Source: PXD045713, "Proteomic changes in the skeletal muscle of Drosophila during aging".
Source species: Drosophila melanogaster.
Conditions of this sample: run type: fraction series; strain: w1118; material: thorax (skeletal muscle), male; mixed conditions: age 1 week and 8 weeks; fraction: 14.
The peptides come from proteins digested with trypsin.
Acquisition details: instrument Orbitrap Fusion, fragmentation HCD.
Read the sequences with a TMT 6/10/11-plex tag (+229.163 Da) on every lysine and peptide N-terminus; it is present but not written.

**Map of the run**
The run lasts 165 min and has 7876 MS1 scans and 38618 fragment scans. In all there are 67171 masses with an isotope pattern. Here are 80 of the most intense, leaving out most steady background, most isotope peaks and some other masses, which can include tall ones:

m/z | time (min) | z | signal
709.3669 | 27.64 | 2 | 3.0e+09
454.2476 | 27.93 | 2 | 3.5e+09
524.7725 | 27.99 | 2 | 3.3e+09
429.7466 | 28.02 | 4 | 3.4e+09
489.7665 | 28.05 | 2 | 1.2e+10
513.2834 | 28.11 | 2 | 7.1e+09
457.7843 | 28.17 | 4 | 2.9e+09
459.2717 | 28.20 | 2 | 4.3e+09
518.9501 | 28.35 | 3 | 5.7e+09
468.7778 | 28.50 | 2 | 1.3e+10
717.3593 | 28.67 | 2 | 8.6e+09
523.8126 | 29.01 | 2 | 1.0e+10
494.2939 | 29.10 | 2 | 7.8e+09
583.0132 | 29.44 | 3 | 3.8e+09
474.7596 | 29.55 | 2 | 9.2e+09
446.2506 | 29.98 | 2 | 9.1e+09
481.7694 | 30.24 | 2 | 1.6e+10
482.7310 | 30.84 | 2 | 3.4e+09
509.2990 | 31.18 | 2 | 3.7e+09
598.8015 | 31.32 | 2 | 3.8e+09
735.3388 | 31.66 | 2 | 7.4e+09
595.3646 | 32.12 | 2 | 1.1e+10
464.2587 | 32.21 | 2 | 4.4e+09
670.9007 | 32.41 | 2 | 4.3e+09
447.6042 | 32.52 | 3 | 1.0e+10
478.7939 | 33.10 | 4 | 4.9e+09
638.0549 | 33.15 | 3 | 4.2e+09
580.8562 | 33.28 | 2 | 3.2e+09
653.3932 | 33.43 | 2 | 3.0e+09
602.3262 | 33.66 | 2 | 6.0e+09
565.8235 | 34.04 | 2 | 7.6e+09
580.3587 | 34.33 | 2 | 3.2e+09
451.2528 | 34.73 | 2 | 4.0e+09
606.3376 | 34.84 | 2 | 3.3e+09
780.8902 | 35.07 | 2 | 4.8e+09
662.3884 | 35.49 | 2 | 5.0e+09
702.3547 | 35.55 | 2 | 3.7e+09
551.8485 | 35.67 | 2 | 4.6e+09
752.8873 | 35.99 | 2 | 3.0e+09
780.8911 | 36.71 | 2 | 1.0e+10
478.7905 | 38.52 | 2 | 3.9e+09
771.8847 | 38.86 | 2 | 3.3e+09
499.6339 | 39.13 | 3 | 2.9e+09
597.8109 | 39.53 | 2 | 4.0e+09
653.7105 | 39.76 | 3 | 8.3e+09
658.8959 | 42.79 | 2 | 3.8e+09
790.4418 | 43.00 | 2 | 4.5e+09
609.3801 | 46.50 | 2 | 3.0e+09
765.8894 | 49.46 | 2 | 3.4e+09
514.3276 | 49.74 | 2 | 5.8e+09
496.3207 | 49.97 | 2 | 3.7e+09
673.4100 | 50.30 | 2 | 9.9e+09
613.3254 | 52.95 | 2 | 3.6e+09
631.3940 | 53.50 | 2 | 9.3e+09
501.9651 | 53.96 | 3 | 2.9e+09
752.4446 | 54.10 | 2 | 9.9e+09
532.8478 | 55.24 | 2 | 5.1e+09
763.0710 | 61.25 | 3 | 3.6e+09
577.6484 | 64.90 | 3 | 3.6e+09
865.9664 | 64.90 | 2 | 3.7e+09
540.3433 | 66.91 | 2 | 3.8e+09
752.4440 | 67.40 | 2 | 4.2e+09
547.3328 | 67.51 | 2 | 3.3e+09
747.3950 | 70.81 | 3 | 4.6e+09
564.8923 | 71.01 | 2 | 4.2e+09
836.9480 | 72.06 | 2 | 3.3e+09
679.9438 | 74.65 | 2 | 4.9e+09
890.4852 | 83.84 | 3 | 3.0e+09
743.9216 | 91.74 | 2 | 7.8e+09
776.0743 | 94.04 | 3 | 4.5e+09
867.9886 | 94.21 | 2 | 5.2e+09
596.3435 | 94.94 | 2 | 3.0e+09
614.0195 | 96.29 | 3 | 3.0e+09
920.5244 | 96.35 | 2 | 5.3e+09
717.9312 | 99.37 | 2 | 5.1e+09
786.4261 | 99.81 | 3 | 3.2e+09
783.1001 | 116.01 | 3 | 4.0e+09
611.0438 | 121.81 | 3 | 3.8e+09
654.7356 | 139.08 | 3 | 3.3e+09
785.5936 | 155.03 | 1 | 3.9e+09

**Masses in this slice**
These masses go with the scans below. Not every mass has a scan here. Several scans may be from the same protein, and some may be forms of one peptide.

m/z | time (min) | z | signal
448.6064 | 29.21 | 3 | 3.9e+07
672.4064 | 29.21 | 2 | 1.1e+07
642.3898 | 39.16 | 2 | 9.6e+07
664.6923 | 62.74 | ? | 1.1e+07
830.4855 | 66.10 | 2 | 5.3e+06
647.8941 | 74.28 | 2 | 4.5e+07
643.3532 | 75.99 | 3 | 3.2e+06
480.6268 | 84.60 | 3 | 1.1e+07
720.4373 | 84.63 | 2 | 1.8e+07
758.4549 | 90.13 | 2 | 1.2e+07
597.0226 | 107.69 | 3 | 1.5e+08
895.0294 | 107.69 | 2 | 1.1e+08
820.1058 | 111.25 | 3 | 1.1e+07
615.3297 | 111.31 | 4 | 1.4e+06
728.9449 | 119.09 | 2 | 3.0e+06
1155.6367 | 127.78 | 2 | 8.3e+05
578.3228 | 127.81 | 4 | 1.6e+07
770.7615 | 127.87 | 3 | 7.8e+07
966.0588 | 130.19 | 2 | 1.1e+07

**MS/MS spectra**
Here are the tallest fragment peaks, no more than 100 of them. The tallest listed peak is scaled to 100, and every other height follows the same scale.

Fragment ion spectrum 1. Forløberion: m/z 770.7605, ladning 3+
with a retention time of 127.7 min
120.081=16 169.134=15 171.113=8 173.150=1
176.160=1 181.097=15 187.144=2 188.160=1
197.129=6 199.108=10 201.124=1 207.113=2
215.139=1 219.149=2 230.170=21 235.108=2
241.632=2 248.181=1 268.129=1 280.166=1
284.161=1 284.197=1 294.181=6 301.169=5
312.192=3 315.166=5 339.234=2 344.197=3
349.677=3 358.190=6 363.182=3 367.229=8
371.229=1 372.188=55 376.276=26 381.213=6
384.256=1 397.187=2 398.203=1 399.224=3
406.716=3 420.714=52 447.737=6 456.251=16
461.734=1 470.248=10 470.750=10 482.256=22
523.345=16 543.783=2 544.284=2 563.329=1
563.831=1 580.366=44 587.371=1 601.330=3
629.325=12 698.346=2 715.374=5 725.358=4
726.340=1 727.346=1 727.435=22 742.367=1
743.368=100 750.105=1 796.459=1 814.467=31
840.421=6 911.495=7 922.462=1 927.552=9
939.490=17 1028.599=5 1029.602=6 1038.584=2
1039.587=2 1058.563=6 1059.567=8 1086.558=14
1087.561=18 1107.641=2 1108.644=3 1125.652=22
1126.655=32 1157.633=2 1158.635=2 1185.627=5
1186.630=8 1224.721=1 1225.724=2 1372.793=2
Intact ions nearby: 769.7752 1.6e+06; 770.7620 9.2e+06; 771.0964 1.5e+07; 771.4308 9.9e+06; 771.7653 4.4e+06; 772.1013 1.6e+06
Annotation:
120.081,imm. F
169.134,internal PV-CO
171.113,internal PT-CO
181.097,internal PT-H2O
187.144,internal TL-CO
197.129,internal PV
199.108,internal PT
201.124,internal LS
207.113,internal SF-CO
215.139,internal TL
230.170,tag ion
235.108,internal SF
241.632,b2²⁺
294.181,internal PTL-H2O
312.192,internal PTL
315.166,b3²⁺
339.234,a1
344.197,internal PVF
363.182,b4-H2O²⁺
367.229,b1
372.188,b4²⁺
376.276,y1
399.224,y5-NH3²⁺
420.714,b5²⁺
461.734,b6-NH3²⁺
470.248,b6²⁺
470.750,b6²⁺+i
482.256,b2
523.345,y2
543.783,b7²⁺
544.284,b7²⁺+i
563.329,y8²⁺
563.831,y8²⁺+i
580.366,y3
601.330,a3
629.325,b3
715.374,a4
725.358,b4-H2O
726.340,b4-NH3
727.435,y4
743.368,b4
796.459,y5-H2O
814.467,y5
840.421,b5
911.495,a6
922.462,b6-NH3
927.552,y6
939.490,b6
1028.599,y7
1029.602,y7+i
1058.563,a7
1059.567,a7+i
1086.558,b7
1087.561,b7+i
1107.641,y8-H2O
1125.652,y8
1157.633,a8
1185.627,b8
1224.721,y9
Candidate: HDFNPVFVPTLSFGFK
Conf.: very strong, 99%
Lower-ranked matches: none close
From: Uroporphyrinogen-III synthase (Uros1, Q9W3B3)

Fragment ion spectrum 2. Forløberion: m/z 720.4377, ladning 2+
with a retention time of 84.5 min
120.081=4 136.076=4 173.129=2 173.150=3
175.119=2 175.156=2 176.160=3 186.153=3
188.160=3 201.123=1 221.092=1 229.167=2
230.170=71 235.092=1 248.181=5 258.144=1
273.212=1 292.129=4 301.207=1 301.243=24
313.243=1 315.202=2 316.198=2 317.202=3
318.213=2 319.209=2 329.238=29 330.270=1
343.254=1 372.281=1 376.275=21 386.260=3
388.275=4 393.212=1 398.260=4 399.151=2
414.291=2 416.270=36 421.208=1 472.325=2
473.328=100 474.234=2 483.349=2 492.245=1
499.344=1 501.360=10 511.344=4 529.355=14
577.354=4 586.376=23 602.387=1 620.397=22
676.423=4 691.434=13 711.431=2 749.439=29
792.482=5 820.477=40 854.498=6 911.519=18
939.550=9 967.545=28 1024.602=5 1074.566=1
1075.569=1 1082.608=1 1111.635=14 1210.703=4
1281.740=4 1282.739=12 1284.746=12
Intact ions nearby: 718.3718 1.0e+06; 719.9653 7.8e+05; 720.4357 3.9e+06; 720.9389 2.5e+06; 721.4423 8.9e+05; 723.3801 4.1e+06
Annotation:
120.081,imm. F
136.076,imm. Y
173.129,internal SI-CO
201.123,internal SI
221.092,internal GY
230.170,tag ion
258.144,internal SIG
292.129,internal GYA
301.243,a1
329.238,b1
376.275,y1
388.275,a2
398.260,b2-H2O
416.270,b2
421.208,internal SIGY
473.328,y2
501.360,a3
511.344,b3-H2O
529.355,b3
586.376,b4
602.387,y3-H2O
620.397,y3
691.434,y4
711.431,parent-H2O²⁺
749.439,b5
792.482,a6
820.477,b6
854.498,y5
911.519,y6
939.550,a7
967.545,b7
1024.602,y7
1111.635,y8
Candidate: VSIGYAFPK
Conf.: very strong, 99%
Lower-ranked matches: none close
From: Uncharacterized protein, isoform A (Dmel\CG13048, Q9VV17)

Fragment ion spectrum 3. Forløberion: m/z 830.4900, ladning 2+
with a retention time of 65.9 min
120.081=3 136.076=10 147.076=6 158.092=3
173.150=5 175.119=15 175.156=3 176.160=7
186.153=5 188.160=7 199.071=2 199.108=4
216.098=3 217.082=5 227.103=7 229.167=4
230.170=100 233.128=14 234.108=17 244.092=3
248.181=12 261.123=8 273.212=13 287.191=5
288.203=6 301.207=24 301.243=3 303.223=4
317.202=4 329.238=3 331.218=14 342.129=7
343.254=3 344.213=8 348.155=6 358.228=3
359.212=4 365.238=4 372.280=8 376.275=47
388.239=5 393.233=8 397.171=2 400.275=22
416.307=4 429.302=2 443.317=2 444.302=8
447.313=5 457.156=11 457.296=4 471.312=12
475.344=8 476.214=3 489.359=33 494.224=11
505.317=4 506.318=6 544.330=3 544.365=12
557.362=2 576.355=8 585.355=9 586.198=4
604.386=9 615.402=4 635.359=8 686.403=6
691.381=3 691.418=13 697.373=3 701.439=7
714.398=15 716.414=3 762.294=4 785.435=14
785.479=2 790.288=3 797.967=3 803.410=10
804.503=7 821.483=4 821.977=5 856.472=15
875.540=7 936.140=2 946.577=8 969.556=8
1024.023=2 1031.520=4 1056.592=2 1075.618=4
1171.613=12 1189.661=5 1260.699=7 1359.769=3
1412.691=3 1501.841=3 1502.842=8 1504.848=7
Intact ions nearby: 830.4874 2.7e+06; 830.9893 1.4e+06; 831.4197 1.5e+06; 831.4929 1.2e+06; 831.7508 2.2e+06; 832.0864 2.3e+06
Annotation:
230.170,tag ion
273.212,a1
301.207,b1
372.280,a2
376.275,y1
400.275,b2
443.317,a3
471.312,b3
489.359,y2
557.362,a4
585.355,b4
604.386,y3
686.403,a5
691.418,y4
697.373,b5-NH3
714.398,b5
785.435,b6
804.503,y5
821.483,parent-H2O²⁺
821.977,parent-NH3²⁺
856.472,b7
875.540,y6
946.577,y7
969.556,b8
1056.592,b9
1075.618,y8
1171.613,b10
1189.661,y9
1260.699,y10
1359.769,y11
Candidate: AVANEAALSDLK
Conf.: very strong, 99%
Lower-ranked matches: none close
From: Protein virilizer (vir, Q9W1R5)

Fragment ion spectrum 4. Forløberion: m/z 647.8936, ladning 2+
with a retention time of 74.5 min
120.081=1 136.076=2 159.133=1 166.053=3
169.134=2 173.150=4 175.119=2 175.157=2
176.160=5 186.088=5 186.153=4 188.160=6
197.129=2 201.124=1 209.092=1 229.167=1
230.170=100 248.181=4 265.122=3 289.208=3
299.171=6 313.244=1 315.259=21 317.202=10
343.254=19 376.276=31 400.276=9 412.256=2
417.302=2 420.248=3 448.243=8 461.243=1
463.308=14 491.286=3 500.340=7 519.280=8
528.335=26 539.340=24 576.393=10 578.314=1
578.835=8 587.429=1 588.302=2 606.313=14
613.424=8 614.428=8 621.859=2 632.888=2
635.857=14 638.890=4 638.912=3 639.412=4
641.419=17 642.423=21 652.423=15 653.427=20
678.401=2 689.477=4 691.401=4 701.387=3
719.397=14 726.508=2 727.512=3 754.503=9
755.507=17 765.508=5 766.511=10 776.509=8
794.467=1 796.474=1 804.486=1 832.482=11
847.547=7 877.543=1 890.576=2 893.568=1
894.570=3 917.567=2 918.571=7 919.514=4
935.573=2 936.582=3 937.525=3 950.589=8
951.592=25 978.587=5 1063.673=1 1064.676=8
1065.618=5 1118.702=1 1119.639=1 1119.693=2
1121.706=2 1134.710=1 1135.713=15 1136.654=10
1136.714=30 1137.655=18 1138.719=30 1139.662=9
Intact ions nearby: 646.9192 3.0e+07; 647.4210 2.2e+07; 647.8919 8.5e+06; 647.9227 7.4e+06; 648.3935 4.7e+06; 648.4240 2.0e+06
Annotation:
230.170,tag ion
289.208,a1
317.202,b1
376.276,y1
420.248,a2
448.243,b2
463.308,y2
491.286,a3
519.280,b3
576.393,y3
578.314,a4
588.302,b4-H2O
606.313,b4
638.890,parent-H2O²⁺
689.477,y4
691.401,a5
701.387,b5-H2O
719.397,b5
776.509,y5
804.486,a6
832.482,b6
847.547,y6
919.514,b7
978.587,y7
Candidate: SMASLLSK
Conf.: very strong, 99%
Lower-ranked matches: none close
From: Sodium chloride cotransporter 69, isoform E (Ncc69, M9PI37)
Likely interfering peptide: IGQIIYK [z=2] - b2 400.276, b3 528.335, y2 539.340, b4 641.419, y3 652.423, b5 754.503, y4 765.508, y5 893.568, b6 917.567, y6 950.589

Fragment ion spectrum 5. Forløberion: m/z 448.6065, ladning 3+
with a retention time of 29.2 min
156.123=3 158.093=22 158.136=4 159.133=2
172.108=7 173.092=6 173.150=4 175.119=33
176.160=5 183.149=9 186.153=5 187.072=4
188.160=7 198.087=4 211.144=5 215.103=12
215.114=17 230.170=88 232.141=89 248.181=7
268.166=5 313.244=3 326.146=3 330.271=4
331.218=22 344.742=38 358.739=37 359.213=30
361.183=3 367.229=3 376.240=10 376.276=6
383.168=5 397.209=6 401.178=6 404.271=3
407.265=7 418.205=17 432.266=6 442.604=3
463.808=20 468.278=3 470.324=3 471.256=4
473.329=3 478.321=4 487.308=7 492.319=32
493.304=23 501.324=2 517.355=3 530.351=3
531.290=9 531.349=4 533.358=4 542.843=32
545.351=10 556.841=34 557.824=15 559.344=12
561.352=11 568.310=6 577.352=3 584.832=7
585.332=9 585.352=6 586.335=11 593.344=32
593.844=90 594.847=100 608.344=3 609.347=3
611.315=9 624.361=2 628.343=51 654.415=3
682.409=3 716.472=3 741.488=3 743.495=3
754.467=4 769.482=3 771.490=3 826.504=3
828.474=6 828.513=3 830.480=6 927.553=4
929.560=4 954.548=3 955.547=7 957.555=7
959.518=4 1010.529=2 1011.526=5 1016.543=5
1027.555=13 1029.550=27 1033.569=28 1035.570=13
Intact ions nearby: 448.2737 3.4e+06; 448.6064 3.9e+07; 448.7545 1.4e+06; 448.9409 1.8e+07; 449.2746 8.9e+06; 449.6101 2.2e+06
Annotation:
158.093,y1-NH3
175.119,y1
215.114,y2-NH3
230.170,tag ion
232.141,y2
268.166,internal PLG
331.218,a1
358.739,b2²⁺
359.213,b1
361.183,y3
397.209,internal PLGE
401.178,y4-NH3
407.265,b3²⁺
418.205,y4
442.604,parent-H2O³⁺
463.808,b4²⁺
492.319,b5²⁺
493.304,y7²⁺
531.290,y5
556.841,b6²⁺
585.352,b7²⁺
611.315,y6-NH3
628.343,y6
716.472,b2
Candidate: EKPLGEGR
Conf.: very strong, 99%
Lower-ranked matches: none close
From: RH01675p (CG4607, Q8MRA1)

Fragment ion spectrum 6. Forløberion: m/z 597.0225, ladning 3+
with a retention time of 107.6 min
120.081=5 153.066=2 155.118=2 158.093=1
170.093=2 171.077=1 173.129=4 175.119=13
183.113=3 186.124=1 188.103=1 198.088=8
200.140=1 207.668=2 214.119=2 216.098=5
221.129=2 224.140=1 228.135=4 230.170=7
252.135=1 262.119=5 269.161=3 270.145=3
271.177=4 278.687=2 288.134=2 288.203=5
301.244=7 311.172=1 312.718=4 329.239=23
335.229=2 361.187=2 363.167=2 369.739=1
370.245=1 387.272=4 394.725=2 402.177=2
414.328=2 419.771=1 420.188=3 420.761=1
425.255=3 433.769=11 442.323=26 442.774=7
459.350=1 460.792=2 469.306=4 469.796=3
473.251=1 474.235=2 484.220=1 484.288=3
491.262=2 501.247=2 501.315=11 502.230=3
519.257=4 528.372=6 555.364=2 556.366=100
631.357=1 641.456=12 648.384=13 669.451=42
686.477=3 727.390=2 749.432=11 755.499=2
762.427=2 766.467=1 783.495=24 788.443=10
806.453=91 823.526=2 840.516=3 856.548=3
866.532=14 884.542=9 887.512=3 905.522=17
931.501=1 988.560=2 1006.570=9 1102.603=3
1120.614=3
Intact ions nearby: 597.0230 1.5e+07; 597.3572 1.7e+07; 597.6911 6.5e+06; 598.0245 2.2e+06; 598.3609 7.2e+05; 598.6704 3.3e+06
Annotation:
120.081,imm. F
158.093,y1-NH3
175.119,y1
186.124,internal NV-CO
188.103,internal NT-CO
198.088,internal NT-H2O
200.140,internal IN-CO
214.119,internal NV
216.098,internal NT
228.135,internal IN
230.170,tag ion
262.119,internal FN
271.177,y2-NH3
288.203,y2
301.244,a1
329.239,b1
361.187,internal FNV
363.167,internal TFN
370.245,y3-NH3
387.272,y3
394.725,y7-H2O²⁺
414.328,a2
420.188,internal GTFN
442.323,b2
484.288,y4-NH3
501.315,y4
528.372,a3
556.366,b3
631.357,y5-NH3
641.456,a4
648.384,y5
669.451,b4
749.432,y6
755.499,a5
766.467,b5-NH3
783.495,b5
788.443,y7-H2O
806.453,y7
856.548,a6
866.532,b6-H2O
884.542,b6
887.512,y8-H2O
905.522,y8
988.560,y9-H2O
1006.570,y9
1102.603,y10-H2O
1120.614,y10
Candidate: VININTVGTFNVIR
Conf.: very strong, 99%
Lower-ranked matches: none close
From: 3-hydroxyacyl-CoA dehydrogenase type-2 (scu, O18404)

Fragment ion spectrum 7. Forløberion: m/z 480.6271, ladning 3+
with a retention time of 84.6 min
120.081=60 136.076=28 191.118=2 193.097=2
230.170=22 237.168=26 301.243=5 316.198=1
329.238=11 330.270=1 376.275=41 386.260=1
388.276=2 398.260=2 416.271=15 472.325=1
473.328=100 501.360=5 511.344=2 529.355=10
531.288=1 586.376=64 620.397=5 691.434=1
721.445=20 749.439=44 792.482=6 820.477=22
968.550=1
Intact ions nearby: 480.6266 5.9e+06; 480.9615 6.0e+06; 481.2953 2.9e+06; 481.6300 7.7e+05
Same neutral mass as scan 2, at another charge and at about the same time. Recurring here: that scan's b3, b4, b5, b6, y1, y2, y3 and y4.
Annotation:
120.081,imm. F
136.076,imm. Y
230.170,tag ion
237.168,y2²⁺
301.243,a1
329.238,b1
376.275,y1
388.276,a2
398.260,b2-H2O
416.271,b2
473.328,y2
501.360,a3
511.344,b3-H2O
529.355,b3
586.376,b4
620.397,y3
691.434,y4
721.445,a5
749.439,b5
792.482,a6
820.477,b6
Candidate: VSIGYAFPK
Conf.: very strong, 99%
Lower-ranked matches: none close
From: Uncharacterized protein, isoform A (Dmel\CG13048, Q9VV17)

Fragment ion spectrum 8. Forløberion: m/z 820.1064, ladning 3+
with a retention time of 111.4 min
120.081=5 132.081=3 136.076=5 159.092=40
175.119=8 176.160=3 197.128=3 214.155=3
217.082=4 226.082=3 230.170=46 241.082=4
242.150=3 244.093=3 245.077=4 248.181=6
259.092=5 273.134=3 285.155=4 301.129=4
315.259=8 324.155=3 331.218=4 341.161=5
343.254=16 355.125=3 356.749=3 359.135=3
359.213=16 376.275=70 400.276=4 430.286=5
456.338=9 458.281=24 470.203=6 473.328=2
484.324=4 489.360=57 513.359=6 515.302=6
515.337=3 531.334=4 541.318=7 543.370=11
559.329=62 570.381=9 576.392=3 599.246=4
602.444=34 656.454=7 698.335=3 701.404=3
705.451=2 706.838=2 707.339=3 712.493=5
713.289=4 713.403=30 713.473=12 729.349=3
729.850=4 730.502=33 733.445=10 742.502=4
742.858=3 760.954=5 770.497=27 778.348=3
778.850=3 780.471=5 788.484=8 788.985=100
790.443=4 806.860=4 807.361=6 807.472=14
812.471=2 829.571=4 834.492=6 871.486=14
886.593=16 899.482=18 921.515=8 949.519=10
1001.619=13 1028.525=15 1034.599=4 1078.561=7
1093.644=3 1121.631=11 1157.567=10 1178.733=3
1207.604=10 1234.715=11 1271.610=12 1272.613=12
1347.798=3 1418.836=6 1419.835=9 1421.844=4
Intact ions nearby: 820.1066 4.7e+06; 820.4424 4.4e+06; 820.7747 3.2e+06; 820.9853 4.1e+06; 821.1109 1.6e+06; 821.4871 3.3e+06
Annotation:
159.092,imm. W
214.155,internal QL-CO
226.082,internal EN-H2O
230.170,tag ion
241.082,internal EE-H2O
242.150,internal QL
244.093,internal EN
259.092,internal EE
273.134,internal NW-CO
285.155,internal GVQ
301.129,internal NW
331.218,a1
341.161,internal PGW
359.135,internal WDG
359.213,b1
376.275,y1
430.286,a2
458.281,b2
470.203,internal PGWE
489.360,y2
531.334,a3
541.318,b3-H2O
559.329,b3
599.246,internal PGWEE
602.444,y3
712.493,y4-H2O
713.289,internal PGWEEN
713.403,b5
713.473,y4-NH3
730.502,y4
829.571,y5
871.486,a6
886.593,y6
899.482,b6
1001.619,y7
1028.525,b7
1157.567,b8
1271.610,b9
1272.613,b9+i
Candidate: EVTPGWEENWDGVQLIK
Conf.: very strong, 99%
Lower-ranked matches: none close
From: a variant or close relative of Glutathione S-transferase D1 (GstD1, P20432)

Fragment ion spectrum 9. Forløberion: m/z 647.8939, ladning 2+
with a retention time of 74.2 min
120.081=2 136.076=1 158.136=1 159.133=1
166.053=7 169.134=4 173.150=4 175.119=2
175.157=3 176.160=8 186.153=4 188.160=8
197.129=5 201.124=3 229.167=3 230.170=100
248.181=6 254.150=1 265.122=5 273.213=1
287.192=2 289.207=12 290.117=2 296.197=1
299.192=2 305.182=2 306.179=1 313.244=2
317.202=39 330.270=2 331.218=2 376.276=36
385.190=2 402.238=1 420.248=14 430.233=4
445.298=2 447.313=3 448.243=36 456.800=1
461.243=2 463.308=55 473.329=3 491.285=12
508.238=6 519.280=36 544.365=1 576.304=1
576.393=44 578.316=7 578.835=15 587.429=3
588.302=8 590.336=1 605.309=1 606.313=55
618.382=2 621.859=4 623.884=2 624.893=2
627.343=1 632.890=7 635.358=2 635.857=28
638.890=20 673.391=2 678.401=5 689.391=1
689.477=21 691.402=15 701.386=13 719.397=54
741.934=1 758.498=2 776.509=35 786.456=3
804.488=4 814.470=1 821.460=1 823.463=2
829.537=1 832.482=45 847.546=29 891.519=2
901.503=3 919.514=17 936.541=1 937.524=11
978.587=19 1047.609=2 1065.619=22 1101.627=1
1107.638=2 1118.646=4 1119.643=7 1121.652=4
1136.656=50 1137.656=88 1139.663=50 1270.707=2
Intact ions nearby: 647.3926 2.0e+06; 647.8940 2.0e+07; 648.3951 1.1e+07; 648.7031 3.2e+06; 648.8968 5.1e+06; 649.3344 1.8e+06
The same precursor as scan 4 and at about the same time. The peaks in common include scan 4's b7, y1, y2, y3, y4, y5, y6 and y7.
Annotation:
201.124,internal SL
230.170,tag ion
289.207,a1
290.117,internal MAS
317.202,b1
376.276,y1
420.248,a2
430.233,b2-H2O
445.298,y2-H2O
448.243,b2
463.308,y2
491.285,a3
519.280,b3
576.393,y3
578.316,a4
588.302,b4-H2O
606.313,b4
638.890,parent-H2O²⁺
689.477,y4
691.402,a5
701.386,b5-H2O
719.397,b5
758.498,y5-H2O
776.509,y5
804.488,a6
814.470,b6-H2O
829.537,y6-H2O
832.482,b6
847.546,y6
891.519,a7
901.503,b7-H2O
919.514,b7
978.587,y7
Candidate: SMASLLSK
Conf.: very strong, 99%
Lower-ranked matches: none close
From: Sodium chloride cotransporter 69, isoform E (Ncc69, M9PI37)

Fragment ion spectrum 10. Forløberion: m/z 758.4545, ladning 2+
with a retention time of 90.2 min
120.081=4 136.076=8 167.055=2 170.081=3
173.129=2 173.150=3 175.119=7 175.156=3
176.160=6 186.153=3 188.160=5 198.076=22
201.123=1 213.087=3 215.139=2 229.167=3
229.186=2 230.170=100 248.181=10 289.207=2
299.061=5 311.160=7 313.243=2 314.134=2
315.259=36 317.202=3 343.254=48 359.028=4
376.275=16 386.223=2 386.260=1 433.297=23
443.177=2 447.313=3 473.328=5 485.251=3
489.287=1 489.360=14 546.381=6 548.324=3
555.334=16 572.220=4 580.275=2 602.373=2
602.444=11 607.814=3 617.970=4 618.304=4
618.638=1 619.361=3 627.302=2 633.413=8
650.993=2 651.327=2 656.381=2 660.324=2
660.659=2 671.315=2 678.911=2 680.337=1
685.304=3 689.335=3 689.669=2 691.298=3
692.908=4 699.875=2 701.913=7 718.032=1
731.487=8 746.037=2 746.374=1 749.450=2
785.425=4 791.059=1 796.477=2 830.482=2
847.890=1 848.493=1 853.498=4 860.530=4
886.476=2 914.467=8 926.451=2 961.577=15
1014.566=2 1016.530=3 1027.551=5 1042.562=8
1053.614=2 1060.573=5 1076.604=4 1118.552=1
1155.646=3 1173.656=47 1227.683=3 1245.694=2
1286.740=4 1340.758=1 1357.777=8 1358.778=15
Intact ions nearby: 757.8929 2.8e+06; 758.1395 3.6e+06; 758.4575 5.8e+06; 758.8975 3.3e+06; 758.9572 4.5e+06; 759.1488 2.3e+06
Annotation:
230.170,tag ion
314.134,internal PDT
315.259,a1
343.254,b1
443.177,internal PDTE
489.360,y2
555.334,b3
572.220,internal PDTEE
602.444,y3
656.381,b4
685.304,internal PDTEEL
692.908,b8²⁺
731.487,y4
749.450,parent-H2O²⁺
785.425,b5
860.530,y5
886.476,a6
914.467,b6
961.577,y6
1027.551,b7
1076.604,y7
1155.646,y8-H2O
1173.656,y8
Candidate: LPDTEELKL
Conf.: very strong, 99%
Lower-ranked matches: none close
From: 3-hydroxyisobutyryl-CoA hydrolase, mitochondrial (Hibch, Q86BP1)

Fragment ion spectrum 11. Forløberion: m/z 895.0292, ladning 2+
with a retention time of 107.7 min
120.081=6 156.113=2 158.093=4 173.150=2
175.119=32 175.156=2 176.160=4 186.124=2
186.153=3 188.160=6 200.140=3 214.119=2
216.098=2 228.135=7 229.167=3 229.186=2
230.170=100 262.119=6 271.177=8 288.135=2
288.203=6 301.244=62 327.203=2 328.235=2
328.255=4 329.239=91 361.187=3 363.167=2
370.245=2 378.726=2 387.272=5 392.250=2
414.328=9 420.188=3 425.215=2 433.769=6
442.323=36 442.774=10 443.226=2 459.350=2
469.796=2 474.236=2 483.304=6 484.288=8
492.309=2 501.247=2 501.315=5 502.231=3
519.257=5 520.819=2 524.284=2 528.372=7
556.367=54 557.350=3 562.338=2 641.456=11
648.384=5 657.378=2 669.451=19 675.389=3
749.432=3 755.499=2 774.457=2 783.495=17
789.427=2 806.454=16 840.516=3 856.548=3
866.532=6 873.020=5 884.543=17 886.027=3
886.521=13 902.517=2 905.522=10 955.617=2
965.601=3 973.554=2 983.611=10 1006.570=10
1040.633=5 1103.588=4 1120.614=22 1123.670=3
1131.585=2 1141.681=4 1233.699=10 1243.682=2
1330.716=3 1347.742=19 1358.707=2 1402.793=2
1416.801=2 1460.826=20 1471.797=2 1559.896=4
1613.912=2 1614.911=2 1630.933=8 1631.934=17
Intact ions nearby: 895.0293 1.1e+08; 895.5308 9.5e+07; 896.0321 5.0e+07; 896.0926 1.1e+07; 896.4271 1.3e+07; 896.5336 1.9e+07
The same neutral mass as scan 6, in a different charge state and at about the same time. Shared peaks include that scan's y3, y4, y5, y6, y7, y8, y9 and y10.
Annotation:
120.081,imm. F
158.093,y1-NH3
175.119,y1
186.124,internal NV-CO
200.140,internal IN-CO
214.119,internal NV
216.098,internal NT
228.135,internal IN
230.170,tag ion
262.119,internal FN
271.177,y2-NH3
288.203,y2
301.244,a1
327.203,internal NVI
329.239,b1
361.187,internal FNV
363.167,internal TFN
370.245,y3-NH3
387.272,y3
414.328,a2
420.188,internal GTFN
442.323,b2
443.226,internal NINT
483.304,y4-H2O
484.288,y4-NH3
501.315,y4
528.372,a3
556.367,b3
641.456,a4
648.384,y5
669.451,b4
749.432,y6
755.499,a5
783.495,b5
789.427,y7-NH3
806.454,y7
856.548,a6
866.532,b6-H2O
884.543,b6
886.027,parent-H2O²⁺
886.521,parent-NH3²⁺
905.522,y8
955.617,a7
965.601,b7-H2O
983.611,b7
1006.570,y9
1040.633,b8
1103.588,y10-NH3
1120.614,y10
1123.670,b9-H2O
1141.681,b9
1233.699,y11
1330.716,y12-NH3
1347.742,y12
1402.793,b11
1460.826,y13
Candidate: VININTVGTFNVIR
Conf.: very strong, 99%
Lower-ranked matches: none close
From: 3-hydroxyacyl-CoA dehydrogenase type-2 (scu, O18404)

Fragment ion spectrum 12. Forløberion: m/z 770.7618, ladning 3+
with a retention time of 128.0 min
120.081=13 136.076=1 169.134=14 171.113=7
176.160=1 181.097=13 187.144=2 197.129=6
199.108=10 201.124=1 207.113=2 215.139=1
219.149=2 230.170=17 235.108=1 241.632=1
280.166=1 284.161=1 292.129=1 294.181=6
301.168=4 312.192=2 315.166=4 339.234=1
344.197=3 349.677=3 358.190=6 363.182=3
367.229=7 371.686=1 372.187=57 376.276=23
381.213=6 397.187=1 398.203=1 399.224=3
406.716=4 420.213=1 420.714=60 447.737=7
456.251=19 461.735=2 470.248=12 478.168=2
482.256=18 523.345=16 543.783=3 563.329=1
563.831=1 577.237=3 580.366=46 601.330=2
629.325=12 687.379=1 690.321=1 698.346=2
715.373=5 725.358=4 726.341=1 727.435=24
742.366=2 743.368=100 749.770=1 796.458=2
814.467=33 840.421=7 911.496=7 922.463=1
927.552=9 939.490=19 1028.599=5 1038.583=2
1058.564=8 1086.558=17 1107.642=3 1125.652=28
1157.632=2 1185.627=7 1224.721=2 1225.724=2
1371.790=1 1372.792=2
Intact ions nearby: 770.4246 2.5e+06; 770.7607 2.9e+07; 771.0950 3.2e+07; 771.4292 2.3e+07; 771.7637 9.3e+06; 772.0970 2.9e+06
Same precursor as scan 1 and at about the same time. The peaks in common include scan 1's y3, y4, y5, y6, y7, y8, y8²⁺ and y9.
Annotation:
120.081,imm. F
169.134,internal PV-CO
171.113,internal PT-CO
181.097,internal PT-H2O
187.144,internal TL-CO
197.129,internal PV
199.108,internal PT
201.124,internal LS
207.113,internal SF-CO
215.139,internal TL
230.170,tag ion
235.108,internal SF
241.632,b2²⁺
292.129,internal SFG
294.181,internal PTL-H2O
312.192,internal PTL
315.166,b3²⁺
339.234,a1
344.197,internal PVF
363.182,b4-H2O²⁺
367.229,b1
372.187,b4²⁺
376.276,y1
399.224,y5-NH3²⁺
420.714,b5²⁺
461.735,b6-NH3²⁺
470.248,b6²⁺
482.256,b2
523.345,y2
543.783,b7²⁺
563.329,y8²⁺
563.831,y8²⁺+i
580.366,y3
601.330,a3
629.325,b3
715.373,a4
725.358,b4-H2O
726.341,b4-NH3
727.435,y4
743.368,b4
796.458,y5-H2O
814.467,y5
840.421,b5
911.496,a6
922.463,b6-NH3
927.552,y6
939.490,b6
1028.599,y7
1058.564,a7
1086.558,b7
1107.642,y8-H2O
1125.652,y8
1157.632,a8
1185.627,b8
1224.721,y9
1225.724,y9+i
1371.790,y10
1372.792,y10+i
Candidate: HDFNPVFVPTLSFGFK
Conf.: very strong, 99%
Lower-ranked matches: none close
From: Uroporphyrinogen-III synthase (Uros1, Q9W3B3)

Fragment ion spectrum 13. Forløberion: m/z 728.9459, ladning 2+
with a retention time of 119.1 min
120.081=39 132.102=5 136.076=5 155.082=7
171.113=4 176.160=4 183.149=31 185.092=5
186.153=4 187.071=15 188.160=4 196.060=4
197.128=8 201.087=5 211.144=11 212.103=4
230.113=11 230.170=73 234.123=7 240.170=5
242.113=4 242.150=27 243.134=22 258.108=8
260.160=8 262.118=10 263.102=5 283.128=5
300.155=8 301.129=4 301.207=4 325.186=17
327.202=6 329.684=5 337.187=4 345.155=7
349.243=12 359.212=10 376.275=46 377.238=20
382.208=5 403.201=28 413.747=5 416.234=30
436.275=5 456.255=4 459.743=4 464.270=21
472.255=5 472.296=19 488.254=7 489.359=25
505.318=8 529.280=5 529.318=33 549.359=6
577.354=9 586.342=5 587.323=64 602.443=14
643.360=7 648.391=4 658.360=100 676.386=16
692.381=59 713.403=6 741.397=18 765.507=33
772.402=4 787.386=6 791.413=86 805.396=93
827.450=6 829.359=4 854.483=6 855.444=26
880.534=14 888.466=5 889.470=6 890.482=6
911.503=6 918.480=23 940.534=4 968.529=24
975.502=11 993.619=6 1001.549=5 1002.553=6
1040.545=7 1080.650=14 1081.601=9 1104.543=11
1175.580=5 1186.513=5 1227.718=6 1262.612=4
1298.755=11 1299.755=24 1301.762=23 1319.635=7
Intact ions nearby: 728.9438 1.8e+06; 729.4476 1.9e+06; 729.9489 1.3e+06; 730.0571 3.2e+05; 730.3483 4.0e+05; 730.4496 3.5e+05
Annotation:
120.081,imm. F
136.076,imm. Y
230.170,tag ion
349.243,a1
376.275,y1
377.238,b1
436.275,a2
464.270,b2
489.359,y2
549.359,a3
577.354,b3
602.443,y3
692.381,b4
765.507,y4
827.450,a5
855.444,b5
880.534,y5
940.534,a6
968.529,b6
993.619,y6
1080.650,y7
Candidate: FSIDYLLK
Conf.: very strong, 99%
Lower-ranked matches: none close
From: Probable chitinase 2 (Cht2, Q9W092)

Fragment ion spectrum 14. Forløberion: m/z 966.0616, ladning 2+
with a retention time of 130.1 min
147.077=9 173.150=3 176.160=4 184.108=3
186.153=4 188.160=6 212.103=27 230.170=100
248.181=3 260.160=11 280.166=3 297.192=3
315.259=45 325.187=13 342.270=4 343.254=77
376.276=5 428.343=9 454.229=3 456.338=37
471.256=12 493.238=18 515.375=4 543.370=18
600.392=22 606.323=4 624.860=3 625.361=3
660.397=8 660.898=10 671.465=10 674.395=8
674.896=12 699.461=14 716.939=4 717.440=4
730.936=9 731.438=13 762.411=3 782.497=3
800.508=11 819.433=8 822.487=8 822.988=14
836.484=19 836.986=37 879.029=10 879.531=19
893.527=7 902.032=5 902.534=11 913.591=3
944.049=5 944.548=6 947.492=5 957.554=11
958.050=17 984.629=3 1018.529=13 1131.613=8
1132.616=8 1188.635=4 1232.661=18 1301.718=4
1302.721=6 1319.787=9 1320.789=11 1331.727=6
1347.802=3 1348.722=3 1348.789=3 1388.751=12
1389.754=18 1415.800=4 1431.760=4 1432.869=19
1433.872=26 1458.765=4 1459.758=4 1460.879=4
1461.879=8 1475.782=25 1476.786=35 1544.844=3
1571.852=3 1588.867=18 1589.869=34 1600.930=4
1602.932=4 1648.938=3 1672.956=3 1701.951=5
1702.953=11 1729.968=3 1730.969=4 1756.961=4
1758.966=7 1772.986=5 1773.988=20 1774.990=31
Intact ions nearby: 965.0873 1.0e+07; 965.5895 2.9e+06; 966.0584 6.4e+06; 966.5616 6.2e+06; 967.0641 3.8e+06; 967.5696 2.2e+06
Annotation:
230.170,tag ion
315.259,a1
343.254,b1
376.276,y1
428.343,a2
456.338,b2
515.375,a3
543.370,b3
957.554,y6
1232.661,y9
1388.751,y10
1389.754,y10+i
1458.765,y11-NH3
1459.758,y11-NH3+i
1475.782,y11
1476.786,y11+i
1571.852,y12-NH3
1588.867,y12
1589.869,y12+i
Candidate: LISRGAM[+15.9949]EIHTTK
Conf.: very weak, 30%
Lower-ranked matches: none close
From: LP09525p (cg15219, Q8MS60), if the peptide is right

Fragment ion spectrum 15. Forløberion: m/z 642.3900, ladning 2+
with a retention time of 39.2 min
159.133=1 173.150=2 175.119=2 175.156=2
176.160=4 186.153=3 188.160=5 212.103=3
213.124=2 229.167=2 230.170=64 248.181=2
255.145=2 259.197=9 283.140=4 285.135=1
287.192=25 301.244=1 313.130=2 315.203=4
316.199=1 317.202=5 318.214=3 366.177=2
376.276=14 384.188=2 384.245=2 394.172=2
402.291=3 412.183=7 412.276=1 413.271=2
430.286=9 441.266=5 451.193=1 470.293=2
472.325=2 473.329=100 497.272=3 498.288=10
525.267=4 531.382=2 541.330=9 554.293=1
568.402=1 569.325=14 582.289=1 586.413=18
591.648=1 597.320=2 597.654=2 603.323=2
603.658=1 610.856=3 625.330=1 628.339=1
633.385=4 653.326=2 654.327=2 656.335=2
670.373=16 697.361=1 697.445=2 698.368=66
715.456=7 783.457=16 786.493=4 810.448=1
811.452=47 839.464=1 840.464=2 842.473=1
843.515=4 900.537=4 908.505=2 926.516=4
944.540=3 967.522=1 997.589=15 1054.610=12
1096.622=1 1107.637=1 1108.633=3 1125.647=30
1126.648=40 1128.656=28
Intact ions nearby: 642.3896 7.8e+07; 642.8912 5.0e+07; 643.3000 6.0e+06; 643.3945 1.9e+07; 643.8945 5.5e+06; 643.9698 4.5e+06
Annotation:
212.103,internal PGG
230.170,tag ion
259.197,a1
283.140,internal PGGA
287.192,b1
376.276,y1
384.245,b2
412.183,internal PGGAE
413.271,a3
441.266,b3
470.293,a4
473.329,y2
498.288,b4
525.267,internal PGGAEL
541.330,a5
568.402,y3-H2O
569.325,b5
586.413,y3
633.385,parent-H2O²⁺
670.373,a6
697.445,y4-H2O
698.368,b6
715.456,y4
783.457,a7
786.493,y5
811.452,b7
843.515,y6
900.537,y7
908.505,b8
997.589,y8
Candidate: GPGGAELPK
Conf.: very strong, 99%
Lower-ranked matches: none close
From: Sodium chloride cotransporter 69, isoform E (Ncc69, M9PI37)

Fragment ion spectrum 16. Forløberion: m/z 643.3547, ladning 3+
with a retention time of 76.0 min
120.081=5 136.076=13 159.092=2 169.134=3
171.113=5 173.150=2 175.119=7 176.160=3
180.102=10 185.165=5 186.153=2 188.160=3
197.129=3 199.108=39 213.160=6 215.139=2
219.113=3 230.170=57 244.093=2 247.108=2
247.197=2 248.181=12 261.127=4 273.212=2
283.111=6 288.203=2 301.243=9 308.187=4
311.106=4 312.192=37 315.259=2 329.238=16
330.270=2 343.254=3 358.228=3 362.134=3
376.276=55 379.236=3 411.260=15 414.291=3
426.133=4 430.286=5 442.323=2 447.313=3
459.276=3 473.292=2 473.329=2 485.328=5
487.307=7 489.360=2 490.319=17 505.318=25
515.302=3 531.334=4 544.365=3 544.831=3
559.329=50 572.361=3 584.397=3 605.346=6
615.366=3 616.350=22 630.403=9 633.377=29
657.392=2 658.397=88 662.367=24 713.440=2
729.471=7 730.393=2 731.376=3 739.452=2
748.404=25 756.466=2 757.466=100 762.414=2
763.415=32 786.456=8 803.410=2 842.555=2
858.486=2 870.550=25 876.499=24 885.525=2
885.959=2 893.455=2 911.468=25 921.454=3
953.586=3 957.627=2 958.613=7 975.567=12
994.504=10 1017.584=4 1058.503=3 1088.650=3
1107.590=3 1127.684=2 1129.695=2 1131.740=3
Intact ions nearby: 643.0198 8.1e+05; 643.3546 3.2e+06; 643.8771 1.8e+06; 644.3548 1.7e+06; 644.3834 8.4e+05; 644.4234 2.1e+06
Annotation:
136.076,imm. Y
185.165,internal VI-CO
213.160,internal VI
230.170,tag ion
244.093,internal DQ
261.127,internal IM[+15.9949]
283.111,internal M[+15.9949]Y-CO
301.243,a1
308.187,y3-H2O²⁺
311.106,internal M[+15.9949]Y
329.238,b1
376.276,y1
426.133,internal M[+15.9949]YD
430.286,b2
487.307,y2-H2O
505.318,y2
531.334,a3
559.329,b3
615.366,y3-H2O
616.350,y3-NH3
630.403,a4
633.377,y3
658.397,b4
729.471,a5
730.393,y4-H2O
731.376,y4-NH3
739.452,b5-H2O
748.404,y4
757.466,b5
842.555,a6
870.550,b6
893.455,y5-H2O
911.468,y5
953.586,b7-CH4SO
994.504,y6-CH4SO
1017.584,b7
1058.503,y6
1107.590,y7-CH4SO
Candidate: VTEVVIM[+15.9949]YDQEK
Conf.: very strong, 99%
Lower-ranked matches: none close
From: Heterogeneous nuclear ribonucleoprotein 27C (Hrb27C, P48809)

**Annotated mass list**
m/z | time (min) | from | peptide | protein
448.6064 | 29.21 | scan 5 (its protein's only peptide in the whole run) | EKPLGEGR | RH01675p (Q8MRA1) (rests on one peptide)
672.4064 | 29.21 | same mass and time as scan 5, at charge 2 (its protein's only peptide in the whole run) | EKPLGEGR | RH01675p (Q8MRA1) (rests on one peptide)
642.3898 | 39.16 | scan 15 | GPGGAELPK | Ncc69
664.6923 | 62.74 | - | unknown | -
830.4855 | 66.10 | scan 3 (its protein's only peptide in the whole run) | AVANEAALSDLK | vir (rests on one peptide)
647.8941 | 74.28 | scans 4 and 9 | SMASLLSK | Ncc69
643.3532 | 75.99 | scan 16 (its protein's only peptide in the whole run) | VTEVVIM[+15.9949]YDQEK | Hrb27C (rests on one peptide)
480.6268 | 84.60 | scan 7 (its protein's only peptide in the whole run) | VSIGYAFPK | Uncharacterized protein, isoform A (Q9VV17) (rests on one peptide)
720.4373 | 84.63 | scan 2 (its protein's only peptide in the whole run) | VSIGYAFPK | Uncharacterized protein, isoform A (Q9VV17) (rests on one peptide)
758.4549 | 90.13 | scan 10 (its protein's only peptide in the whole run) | LPDTEELKL | Hibch (rests on one peptide)
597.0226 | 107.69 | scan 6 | VININTVGTFNVIR | scu
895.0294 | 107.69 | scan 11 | VININTVGTFNVIR | scu
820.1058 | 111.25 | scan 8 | EVTPGWEENWDGVQLIK | a variant or close relative of GstD1
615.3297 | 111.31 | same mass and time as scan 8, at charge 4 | EVTPGWEENWDGVQLIK | a variant or close relative of GstD1
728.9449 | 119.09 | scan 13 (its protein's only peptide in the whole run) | FSIDYLLK | Cht2 (rests on one peptide)
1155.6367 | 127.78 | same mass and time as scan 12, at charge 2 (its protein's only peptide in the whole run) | HDFNPVFVPTLSFGFK | Uros1 (rests on one peptide)
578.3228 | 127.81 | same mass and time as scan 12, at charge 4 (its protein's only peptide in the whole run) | HDFNPVFVPTLSFGFK | Uros1 (rests on one peptide)
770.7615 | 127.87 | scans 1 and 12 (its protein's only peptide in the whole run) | HDFNPVFVPTLSFGFK | Uros1 (rests on one peptide)
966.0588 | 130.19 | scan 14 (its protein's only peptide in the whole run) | LISRGAM[+15.9949]EIHTTK (only a guess) | LP09525p (Q8MS60), if the peptide is right (rests on one peptide)

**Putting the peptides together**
- Scans 4, 9 and 15: 2 peptides of Sodium chloride cotransporter 69, isoform E (Ncc69, M9PI37). These scans cover residues 991-999 and 1065-1072 of its 1207 residues.